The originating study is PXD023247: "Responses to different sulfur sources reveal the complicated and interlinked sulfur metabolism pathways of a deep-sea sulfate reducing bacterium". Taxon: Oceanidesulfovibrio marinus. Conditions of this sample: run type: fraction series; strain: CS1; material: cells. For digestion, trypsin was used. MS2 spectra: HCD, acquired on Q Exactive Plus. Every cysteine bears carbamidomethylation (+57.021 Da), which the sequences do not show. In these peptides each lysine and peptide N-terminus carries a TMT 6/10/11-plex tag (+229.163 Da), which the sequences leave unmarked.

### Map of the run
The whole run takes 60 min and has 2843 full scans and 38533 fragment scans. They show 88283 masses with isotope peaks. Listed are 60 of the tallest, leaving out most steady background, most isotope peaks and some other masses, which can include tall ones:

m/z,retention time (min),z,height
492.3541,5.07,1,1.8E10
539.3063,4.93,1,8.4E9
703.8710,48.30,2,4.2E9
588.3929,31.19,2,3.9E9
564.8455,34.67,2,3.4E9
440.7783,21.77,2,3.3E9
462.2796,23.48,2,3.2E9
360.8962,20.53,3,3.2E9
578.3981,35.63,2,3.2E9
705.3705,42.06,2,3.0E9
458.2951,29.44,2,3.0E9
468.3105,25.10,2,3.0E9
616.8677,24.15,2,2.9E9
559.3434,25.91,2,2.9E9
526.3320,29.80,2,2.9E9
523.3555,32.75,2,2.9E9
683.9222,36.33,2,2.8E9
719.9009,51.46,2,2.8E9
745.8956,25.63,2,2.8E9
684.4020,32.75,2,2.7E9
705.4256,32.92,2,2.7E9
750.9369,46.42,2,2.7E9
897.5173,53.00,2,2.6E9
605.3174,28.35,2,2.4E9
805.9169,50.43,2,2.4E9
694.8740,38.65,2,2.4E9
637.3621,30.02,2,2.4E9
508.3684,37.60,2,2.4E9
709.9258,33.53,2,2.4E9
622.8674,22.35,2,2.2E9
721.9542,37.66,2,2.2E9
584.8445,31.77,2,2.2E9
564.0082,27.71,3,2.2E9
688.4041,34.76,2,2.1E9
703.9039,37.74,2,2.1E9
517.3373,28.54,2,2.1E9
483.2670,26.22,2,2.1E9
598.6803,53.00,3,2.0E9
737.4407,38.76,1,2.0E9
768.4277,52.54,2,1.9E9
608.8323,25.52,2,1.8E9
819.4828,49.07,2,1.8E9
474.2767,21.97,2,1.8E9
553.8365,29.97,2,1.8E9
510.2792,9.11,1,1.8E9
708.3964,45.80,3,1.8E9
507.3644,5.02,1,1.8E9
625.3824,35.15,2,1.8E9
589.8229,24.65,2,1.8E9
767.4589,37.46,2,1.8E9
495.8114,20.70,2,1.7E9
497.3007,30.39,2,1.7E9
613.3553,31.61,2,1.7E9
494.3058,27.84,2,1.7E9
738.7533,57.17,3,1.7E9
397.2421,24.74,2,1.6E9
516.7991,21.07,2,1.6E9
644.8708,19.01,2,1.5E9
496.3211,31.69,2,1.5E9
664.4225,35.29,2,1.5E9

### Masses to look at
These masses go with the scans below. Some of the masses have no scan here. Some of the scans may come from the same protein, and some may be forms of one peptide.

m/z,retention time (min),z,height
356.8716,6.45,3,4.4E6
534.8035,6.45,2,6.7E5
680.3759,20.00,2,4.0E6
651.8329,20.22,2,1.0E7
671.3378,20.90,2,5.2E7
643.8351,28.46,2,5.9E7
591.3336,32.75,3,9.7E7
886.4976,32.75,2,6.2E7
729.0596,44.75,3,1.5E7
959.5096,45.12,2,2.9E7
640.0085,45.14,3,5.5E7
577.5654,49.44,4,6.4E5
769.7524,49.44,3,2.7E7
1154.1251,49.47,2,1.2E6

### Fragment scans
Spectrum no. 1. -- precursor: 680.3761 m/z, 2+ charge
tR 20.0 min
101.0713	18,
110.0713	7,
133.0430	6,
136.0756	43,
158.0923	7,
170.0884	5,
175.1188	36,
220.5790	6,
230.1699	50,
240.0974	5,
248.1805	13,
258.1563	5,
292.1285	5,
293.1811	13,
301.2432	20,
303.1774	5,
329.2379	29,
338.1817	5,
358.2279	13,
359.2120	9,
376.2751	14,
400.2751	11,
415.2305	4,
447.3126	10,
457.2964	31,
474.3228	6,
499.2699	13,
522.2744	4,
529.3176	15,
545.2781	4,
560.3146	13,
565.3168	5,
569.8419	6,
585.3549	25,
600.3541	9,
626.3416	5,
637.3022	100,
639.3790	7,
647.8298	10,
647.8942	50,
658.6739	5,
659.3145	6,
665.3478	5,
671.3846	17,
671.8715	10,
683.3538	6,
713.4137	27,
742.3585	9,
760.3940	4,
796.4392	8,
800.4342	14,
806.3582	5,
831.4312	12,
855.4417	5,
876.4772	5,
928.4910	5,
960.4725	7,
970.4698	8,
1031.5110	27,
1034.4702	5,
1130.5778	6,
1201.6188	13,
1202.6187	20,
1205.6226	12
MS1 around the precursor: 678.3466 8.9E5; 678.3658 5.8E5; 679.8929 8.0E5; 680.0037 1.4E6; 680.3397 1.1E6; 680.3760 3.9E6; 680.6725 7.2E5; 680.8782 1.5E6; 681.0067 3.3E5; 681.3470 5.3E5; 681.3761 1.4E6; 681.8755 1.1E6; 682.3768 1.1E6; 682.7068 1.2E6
Possible peptides:
#1 VAEAAEQSGLR - 99%
Fragment annotation:
101.0713 imm. Q
158.0923 y1-17
175.1188 y1
230.1699 cleaved tag
301.2432 a1
329.2379 b1
400.2751 b2
415.2305 y4-17
529.3176 b3
560.3146 y5
600.3541 b4
760.3940 y7
800.4342 b6
831.4312 y8
928.4910 b7
960.4725 y9
1031.5110 y10

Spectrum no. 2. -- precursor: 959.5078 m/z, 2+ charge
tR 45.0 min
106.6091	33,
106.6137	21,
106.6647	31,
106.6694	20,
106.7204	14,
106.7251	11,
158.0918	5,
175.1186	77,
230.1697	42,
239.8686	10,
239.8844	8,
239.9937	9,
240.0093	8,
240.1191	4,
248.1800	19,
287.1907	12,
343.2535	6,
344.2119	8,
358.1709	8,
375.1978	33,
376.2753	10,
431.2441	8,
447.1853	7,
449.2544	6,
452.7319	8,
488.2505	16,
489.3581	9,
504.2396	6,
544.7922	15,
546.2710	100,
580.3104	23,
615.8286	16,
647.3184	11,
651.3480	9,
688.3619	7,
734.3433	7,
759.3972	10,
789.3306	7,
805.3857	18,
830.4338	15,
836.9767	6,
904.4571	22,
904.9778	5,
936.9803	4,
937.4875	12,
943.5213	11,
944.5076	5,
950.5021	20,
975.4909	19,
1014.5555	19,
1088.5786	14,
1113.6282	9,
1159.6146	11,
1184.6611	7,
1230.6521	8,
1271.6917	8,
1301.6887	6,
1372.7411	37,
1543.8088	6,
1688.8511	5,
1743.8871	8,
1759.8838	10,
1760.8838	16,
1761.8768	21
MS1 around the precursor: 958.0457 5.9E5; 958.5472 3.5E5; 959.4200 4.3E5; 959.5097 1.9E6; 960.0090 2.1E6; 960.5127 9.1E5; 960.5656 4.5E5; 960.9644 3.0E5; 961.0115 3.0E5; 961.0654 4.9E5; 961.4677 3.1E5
Possible peptides:
#1 GGSDTSAVALAAALEAER - 99%
Fragment annotation:
158.0918 y1-17
175.1186 y1
230.1697 cleaved tag
287.1907 b1
344.2119 b2
358.1709 y3-17
375.1978 y3
431.2441 b3
504.2396 y4
546.2710 b4
647.3184 b5
688.3619 y6
734.3433 b6
759.3972 y7
805.3857 b7
830.4338 y8
904.4571 b8
943.5213 y9
950.5021 p-18^2+
975.4909 b9
1014.5555 y10
1088.5786 b10
1113.6282 y11
1159.6146 b11
1184.6611 y12
1230.6521 b12
1271.6917 y13
1301.6887 b13
1372.7411 y14
1543.8088 b15
1743.8871 b17

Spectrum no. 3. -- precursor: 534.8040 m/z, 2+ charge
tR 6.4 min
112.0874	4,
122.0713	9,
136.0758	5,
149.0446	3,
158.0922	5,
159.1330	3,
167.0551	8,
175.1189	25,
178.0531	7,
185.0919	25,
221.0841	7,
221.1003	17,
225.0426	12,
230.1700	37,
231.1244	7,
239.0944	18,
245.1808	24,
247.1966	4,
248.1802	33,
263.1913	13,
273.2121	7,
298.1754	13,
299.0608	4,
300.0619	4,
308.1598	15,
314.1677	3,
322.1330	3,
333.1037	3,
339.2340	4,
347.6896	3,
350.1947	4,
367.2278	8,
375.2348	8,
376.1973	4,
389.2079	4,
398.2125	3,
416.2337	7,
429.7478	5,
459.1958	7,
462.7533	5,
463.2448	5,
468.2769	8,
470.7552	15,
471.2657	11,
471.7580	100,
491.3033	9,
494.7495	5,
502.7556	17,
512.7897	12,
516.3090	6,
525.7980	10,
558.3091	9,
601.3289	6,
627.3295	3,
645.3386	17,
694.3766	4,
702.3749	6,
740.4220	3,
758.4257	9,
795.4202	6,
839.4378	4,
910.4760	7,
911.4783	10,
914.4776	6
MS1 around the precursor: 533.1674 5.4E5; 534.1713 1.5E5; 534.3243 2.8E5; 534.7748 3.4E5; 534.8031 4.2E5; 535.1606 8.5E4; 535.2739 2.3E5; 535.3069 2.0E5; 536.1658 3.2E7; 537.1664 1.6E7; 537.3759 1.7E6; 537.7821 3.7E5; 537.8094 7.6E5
Possible peptides:
#1 HTPETVR - 95%
Fragment annotation:
112.0874 imm. R-17
158.0922 y1-17
175.1189 y1
230.1700 cleaved tag
339.2340 a1
347.6896 b4^2+
367.2278 b1
375.2348 y3
389.2079 b5-18^2+
398.2125 b5^2+
468.2769 b2
525.7980 p-18^2+
601.3289 y5
694.3766 b4
702.3749 y6
795.4202 b5

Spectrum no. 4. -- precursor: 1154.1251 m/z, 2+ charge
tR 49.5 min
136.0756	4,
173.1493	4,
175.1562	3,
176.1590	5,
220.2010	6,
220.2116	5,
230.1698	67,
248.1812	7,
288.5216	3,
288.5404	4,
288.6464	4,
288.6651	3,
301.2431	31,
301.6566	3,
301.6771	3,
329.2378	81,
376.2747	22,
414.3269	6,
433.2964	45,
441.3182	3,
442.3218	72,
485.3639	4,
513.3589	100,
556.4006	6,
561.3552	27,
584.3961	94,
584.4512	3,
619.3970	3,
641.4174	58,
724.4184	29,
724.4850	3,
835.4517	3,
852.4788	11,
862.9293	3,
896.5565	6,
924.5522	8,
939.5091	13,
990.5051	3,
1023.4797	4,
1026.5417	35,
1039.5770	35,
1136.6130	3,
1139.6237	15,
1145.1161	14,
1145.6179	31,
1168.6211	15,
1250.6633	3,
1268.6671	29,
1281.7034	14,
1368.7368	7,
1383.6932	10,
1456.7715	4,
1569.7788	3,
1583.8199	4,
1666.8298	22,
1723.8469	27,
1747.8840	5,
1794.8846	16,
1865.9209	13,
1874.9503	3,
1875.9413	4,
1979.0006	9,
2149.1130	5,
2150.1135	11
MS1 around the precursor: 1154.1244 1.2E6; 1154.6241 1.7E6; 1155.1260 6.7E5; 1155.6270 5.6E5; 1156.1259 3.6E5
Possible peptides:
#1 VLAAGPWDEISSQYQGK - 99%
Fragment annotation:
136.0756 imm. Y
230.1698 cleaved tag
301.2431 a1
329.2378 b1
376.2747 y1
414.3269 a2
433.2964 y2
442.3218 b2
485.3639 a3
513.3589 b3
556.4006 a4
561.3552 y3
584.3961 b4
641.4174 b5
724.4184 y4
835.4517 y5-17
852.4788 y5
896.5565 a7
924.5522 b7
939.5091 y6
1026.5417 y7
1039.5770 b8
1139.6237 y8
1145.1161 p-18^2+
1145.6179 p-17^2+
1168.6211 b9
1250.6633 y9-18
1268.6671 y9
1281.7034 b10
1368.7368 b11
1383.6932 y10
1569.7788 y11
1583.8199 b13
1666.8298 y12
1723.8469 y13
1794.8846 y14
1865.9209 y15
1874.9503 b15
1875.9413 b15 iso1
1979.0006 y16

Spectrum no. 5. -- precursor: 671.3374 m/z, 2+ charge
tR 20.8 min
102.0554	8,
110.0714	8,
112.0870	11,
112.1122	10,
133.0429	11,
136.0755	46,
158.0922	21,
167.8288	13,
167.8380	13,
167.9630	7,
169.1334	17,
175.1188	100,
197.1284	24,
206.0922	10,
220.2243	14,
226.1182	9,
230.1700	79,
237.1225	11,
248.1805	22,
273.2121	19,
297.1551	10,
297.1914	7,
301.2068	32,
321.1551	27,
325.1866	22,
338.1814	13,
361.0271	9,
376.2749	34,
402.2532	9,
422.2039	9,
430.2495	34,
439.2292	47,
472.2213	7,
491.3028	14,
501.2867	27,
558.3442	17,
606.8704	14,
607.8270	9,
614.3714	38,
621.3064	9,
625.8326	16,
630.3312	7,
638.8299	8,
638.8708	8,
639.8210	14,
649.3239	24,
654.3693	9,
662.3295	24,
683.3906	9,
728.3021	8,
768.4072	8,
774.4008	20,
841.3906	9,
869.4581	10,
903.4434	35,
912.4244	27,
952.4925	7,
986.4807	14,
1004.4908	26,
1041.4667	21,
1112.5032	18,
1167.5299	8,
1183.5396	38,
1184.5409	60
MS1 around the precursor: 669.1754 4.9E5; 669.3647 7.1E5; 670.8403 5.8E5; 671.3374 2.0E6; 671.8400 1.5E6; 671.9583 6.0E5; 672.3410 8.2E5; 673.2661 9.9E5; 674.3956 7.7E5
Possible peptides:
#1 AEALCETYR - 99%
Fragment annotation:
102.0554 imm. E
112.0870 imm. R-17
133.0429 imm. C(cam)
136.0755 imm. Y
158.0922 y1-17
175.1188 y1
230.1700 cleaved tag
273.2121 a1
301.2068 b1
321.1551 y2-17
338.1814 y2
402.2532 a2
422.2039 y3-17
430.2495 b2
439.2292 y3
501.2867 b3
614.3714 b4
662.3295 p-18^2+
728.3021 y5
774.4008 b5
841.3906 y6
903.4434 b6
912.4244 y7
986.4807 b7-18
1004.4908 b7
1041.4667 y8

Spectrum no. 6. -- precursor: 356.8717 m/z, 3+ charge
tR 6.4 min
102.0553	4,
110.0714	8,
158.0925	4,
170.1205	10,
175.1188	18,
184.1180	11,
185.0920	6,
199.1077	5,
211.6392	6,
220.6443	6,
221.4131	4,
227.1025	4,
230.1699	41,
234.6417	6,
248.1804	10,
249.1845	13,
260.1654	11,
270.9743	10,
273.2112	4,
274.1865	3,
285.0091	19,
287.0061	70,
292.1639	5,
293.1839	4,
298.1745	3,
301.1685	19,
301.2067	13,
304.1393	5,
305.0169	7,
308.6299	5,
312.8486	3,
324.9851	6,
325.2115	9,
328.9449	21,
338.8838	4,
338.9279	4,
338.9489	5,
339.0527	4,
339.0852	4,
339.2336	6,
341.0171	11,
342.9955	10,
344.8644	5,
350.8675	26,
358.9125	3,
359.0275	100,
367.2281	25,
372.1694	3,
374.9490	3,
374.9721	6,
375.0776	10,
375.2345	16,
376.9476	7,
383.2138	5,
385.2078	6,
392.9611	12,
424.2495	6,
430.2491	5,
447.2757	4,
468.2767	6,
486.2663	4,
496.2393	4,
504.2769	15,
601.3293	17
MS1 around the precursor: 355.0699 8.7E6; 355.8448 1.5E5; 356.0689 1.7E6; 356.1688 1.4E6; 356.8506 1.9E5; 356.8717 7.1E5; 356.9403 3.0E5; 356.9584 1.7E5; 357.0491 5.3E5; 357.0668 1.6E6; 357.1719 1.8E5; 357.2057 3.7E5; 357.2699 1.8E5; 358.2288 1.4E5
Same neutral mass as scan 3, in a different charge state and at about the same time. The peaks in common include that scan's b1, b2, y1, y3 and y5.
Possible peptides:
#1 HTPETVR - 99%
Fragment annotation:
102.0553 imm. E
110.0714 imm. H
158.0925 y1-17
175.1188 y1
184.1180 b1^2+
230.1699 cleaved tag
234.6417 b2^2+
274.1865 y2
292.1639 y5-18^2+
301.1685 y5^2+
339.2336 a1
350.8675 p-18^3+
367.2281 b1
375.2345 y3
468.2767 b2
486.2663 y4-18
504.2769 y4
601.3293 y5

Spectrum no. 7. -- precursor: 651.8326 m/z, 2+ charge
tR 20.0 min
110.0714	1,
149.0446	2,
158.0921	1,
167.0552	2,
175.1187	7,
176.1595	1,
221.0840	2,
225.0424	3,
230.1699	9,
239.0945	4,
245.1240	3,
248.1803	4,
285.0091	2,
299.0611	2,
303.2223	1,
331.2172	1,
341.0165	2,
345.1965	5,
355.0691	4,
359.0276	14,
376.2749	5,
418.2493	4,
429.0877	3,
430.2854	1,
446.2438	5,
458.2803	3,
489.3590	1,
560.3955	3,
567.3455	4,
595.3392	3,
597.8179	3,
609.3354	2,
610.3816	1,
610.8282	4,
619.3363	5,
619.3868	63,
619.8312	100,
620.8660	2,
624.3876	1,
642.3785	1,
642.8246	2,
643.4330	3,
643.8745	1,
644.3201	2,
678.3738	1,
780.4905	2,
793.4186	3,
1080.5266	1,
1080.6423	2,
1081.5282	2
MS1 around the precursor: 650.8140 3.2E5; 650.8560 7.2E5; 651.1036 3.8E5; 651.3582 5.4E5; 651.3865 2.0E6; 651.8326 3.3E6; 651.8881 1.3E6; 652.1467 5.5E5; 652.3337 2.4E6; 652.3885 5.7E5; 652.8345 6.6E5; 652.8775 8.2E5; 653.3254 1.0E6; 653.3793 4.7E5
Possible peptides:
#1 TDM(ox)TFTVSR - 90%
Fragment annotation:
158.0921 y1-17
175.1187 y1
230.1699 cleaved tag
245.1240 y2-17
303.2223 a1
331.2172 b1
418.2493 a2
446.2438 b2
609.3354 y5
619.8312 p-64^2+
642.8246 p-18^2+
793.4186 y7-64

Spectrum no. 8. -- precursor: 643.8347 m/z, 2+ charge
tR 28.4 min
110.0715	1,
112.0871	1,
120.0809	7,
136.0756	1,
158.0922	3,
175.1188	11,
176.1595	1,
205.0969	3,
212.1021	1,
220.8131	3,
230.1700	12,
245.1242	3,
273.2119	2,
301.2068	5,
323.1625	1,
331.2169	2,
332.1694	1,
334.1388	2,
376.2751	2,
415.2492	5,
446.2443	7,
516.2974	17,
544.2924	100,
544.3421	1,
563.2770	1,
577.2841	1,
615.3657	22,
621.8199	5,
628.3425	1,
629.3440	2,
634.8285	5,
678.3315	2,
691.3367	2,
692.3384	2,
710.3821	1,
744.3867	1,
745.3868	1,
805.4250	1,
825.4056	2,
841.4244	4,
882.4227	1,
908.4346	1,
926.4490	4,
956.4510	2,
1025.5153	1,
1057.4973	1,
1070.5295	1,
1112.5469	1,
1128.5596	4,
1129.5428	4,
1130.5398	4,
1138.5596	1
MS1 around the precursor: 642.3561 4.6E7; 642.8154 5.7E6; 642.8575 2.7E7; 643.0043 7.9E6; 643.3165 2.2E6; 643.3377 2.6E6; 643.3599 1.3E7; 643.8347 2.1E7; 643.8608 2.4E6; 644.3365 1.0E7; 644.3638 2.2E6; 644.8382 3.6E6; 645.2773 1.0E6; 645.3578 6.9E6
Relative to scan 7, this peptide measures about 16.00 Da lighter. Recurring here: that scan's b1, b2 and y1.
Possible peptides:
#1 TDMTFTVSR - 99%
Fragment annotation:
112.0871 imm. R-17
120.0809 imm. F
158.0922 y1-17
175.1188 y1
230.1700 cleaved tag
245.1242 y2-17
331.2169 b1
446.2443 b2
577.2841 b3
634.8285 p-18^2+
678.3315 b4
710.3821 y6
825.4056 b5
841.4244 y7
908.4346 b6-18
926.4490 b6
956.4510 y8
1025.5153 b7
1112.5469 b8

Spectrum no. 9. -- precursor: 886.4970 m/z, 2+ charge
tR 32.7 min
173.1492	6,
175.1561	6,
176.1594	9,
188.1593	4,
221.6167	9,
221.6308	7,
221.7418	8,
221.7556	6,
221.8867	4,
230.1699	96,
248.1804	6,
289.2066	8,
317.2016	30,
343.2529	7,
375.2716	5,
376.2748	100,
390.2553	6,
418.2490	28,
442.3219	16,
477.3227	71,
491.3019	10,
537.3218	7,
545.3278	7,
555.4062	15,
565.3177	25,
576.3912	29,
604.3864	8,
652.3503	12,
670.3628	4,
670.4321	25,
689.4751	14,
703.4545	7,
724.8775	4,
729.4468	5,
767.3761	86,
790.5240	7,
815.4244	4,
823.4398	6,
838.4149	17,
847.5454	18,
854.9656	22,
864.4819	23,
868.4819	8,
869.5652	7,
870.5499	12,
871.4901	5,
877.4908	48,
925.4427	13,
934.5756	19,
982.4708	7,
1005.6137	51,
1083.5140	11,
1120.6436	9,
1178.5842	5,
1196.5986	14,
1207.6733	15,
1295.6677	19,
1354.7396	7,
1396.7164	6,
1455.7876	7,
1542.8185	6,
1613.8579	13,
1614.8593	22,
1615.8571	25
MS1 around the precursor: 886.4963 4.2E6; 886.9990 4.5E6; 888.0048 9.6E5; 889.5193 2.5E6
Possible peptides:
#1 STFSDASGTLVTK - 99%
Fragment annotation:
230.1699 cleaved tag
289.2066 a1
317.2016 b1
376.2748 y1
390.2553 a2
418.2490 b2
477.3227 y2
537.3218 a3
565.3177 b3
576.3912 y3
652.3503 b4
689.4751 y4
767.3761 b5
790.5240 y5
838.4149 b6
847.5454 y6
877.4908 p-18^2+
925.4427 b7
934.5756 y7
982.4708 b8
1005.6137 y8
1083.5140 b9
1120.6436 y9
1178.5842 b10-18
1196.5986 b10
1207.6733 y10
1295.6677 b11
1354.7396 y11
1396.7164 b12
1455.7876 y12

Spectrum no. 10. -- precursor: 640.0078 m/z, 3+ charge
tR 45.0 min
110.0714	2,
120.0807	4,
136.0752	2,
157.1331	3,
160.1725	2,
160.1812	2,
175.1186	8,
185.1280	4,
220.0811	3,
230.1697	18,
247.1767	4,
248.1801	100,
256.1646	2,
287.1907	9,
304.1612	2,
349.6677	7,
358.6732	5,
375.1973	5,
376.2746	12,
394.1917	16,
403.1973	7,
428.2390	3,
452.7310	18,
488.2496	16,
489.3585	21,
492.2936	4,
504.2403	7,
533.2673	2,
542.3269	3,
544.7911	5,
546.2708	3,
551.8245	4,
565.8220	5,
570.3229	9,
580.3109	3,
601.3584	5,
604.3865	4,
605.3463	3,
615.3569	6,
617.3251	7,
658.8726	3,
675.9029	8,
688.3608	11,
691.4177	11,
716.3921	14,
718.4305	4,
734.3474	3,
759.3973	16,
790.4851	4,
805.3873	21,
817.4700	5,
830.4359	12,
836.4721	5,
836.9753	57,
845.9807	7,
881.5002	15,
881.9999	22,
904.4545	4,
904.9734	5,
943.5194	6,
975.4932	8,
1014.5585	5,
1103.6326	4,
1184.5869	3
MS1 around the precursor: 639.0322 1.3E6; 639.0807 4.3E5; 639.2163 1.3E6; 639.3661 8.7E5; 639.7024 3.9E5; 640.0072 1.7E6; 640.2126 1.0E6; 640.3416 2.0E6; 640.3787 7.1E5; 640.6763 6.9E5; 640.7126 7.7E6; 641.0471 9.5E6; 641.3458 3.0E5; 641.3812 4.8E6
Same neutral mass as scan 2, in a different charge state and at about the same time. Shared peaks include scan 2's y1, y3, y4, y6, y7, y8, y9 and y10.
Possible peptides:
#1 GGSDTSAVALAAALEAER - 99%
Fragment annotation:
175.1186 y1
230.1697 cleaved tag
256.1646 internal ALA
287.1907 b1
304.1612 y2
375.1973 y3
504.2403 y4
546.2708 b4
617.3251 y5
688.3608 y6
734.3474 b6
759.3973 y7
805.3873 b7
830.4359 y8
904.4545 b8
943.5194 y9
975.4932 b9
1014.5585 y10

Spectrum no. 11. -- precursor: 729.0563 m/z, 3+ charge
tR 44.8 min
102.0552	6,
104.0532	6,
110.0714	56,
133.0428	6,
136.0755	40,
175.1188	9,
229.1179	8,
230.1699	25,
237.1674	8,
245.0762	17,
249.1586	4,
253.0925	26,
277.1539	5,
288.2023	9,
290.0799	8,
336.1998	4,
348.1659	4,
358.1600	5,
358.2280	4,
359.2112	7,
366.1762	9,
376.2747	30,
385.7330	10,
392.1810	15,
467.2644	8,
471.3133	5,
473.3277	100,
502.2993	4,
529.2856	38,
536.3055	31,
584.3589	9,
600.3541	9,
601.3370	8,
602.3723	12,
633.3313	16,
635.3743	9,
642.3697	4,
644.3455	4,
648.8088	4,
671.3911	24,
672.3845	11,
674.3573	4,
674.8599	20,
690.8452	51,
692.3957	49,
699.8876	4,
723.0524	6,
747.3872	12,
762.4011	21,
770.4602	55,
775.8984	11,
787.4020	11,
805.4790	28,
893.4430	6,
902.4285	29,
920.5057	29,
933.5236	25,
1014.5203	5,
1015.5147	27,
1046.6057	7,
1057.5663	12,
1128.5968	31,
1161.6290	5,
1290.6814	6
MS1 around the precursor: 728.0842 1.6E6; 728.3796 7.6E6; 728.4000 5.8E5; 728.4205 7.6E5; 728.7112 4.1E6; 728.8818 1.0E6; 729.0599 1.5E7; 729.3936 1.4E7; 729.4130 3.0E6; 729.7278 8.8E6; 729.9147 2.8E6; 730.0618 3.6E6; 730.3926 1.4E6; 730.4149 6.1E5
Possible peptides:
#1 EIEAN(deam)DLIHDLGVCK - 99%
Fragment annotation:
102.0552 imm. E
110.0714 imm. H
133.0428 imm. C(cam)
229.1179 internal DL
230.1699 cleaved tag
253.0925 internal HD
359.2112 b1
366.1762 internal IHD
376.2747 y1
529.2856 y7^2+
536.3055 y2
601.3370 b3
633.3313 b9^2+
635.3743 y3
642.3697 y9^2+
690.8452 b10^2+
692.3957 y4
699.8876 y10^2+
723.0524 p-18^3+
747.3872 b11^2+
775.8984 b12^2+
787.4020 b5
805.4790 y5
902.4285 b6
920.5057 y6
1015.5147 b7
1057.5663 y7
1128.5968 b8

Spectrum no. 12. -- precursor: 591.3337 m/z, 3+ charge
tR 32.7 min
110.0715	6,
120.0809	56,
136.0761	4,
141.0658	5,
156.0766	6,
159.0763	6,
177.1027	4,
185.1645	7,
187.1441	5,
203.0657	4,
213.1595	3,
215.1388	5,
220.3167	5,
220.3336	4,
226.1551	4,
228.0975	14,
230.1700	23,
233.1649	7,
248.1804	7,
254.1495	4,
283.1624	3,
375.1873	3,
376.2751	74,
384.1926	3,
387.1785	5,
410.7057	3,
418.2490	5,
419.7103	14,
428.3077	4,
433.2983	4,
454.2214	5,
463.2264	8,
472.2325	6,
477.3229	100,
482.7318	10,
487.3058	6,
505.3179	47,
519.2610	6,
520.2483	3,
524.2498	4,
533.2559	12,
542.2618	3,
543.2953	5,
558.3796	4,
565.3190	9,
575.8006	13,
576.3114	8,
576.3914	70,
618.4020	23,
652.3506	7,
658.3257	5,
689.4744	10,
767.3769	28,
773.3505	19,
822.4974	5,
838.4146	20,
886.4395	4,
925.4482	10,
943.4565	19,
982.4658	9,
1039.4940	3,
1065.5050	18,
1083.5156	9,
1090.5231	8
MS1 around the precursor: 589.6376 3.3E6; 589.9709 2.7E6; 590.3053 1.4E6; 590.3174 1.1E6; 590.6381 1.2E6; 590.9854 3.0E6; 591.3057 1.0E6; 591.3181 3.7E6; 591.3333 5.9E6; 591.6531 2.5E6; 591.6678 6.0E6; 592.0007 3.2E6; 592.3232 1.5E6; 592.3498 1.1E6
Same neutral mass as scan 9, at another charge and at about the same time. The peaks in common include scan 9's b6, b7, b8, b9, y1, y2, y3 and y4.
Possible peptides:
#1 STFSDASGTLVTK - 99%
Fragment annotation:
120.0809 imm. F
141.0658 internal AS-18
159.0763 internal AS
185.1645 internal LV-28
187.1441 internal TL-28
203.0657 internal SD
213.1595 internal LV
215.1388 internal TL
230.1700 cleaved tag
376.2751 y1
418.2490 b2
477.3229 y2
558.3796 y3-18
565.3190 b3
576.3914 y3
652.3506 b4
689.4744 y4
767.3769 b5
838.4146 b6
925.4482 b7
982.4658 b8
1065.5050 b9-18
1083.5156 b9

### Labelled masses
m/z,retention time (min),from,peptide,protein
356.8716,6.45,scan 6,HTPETVR,mtaD
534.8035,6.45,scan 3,HTPETVR,mtaD
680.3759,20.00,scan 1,VAEAAEQSGLR,mtaD
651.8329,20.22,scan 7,TDM(ox)TFTVSR,Aspartokinase (A0A6P1ZIJ9)
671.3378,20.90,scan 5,AEALCETYR,mtaD
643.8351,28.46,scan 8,TDMTFTVSR,Aspartokinase (A0A6P1ZIJ9)
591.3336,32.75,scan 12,STFSDASGTLVTK,Aspartokinase (A0A6P1ZIJ9)
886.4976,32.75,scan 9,STFSDASGTLVTK,Aspartokinase (A0A6P1ZIJ9)
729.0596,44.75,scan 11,EIEAN(deam)DLIHDLGVCK,Aspartokinase (A0A6P1ZIJ9)
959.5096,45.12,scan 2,GGSDTSAVALAAALEAER,Aspartokinase (A0A6P1ZIJ9)
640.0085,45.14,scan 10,GGSDTSAVALAAALEAER,Aspartokinase (A0A6P1ZIJ9)
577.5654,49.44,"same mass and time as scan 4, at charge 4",VLAAGPWDEISSQYQGK,mtaD
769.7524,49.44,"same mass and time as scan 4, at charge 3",VLAAGPWDEISSQYQGK,mtaD
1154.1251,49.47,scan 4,VLAAGPWDEISSQYQGK,mtaD

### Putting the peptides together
- Scans 1, 3, 4, 5 and 6: 4 peptides of 5-methylthioadenosine/S-adenosylhomocysteine deaminase (mtaD, A0ABX6NE26). These scans cover residues 37-53, 103-109, 137-147 and 172-180 of its 444 residues.
- Scans 2, 7, 8, 9, 10, 11 and 12: 4 peptides of Aspartokinase (DQK91_06760, A0A6P1ZIJ9). These scans cover residues 151-168, 230-242, 303-311 and 327-341 of its 409 residues.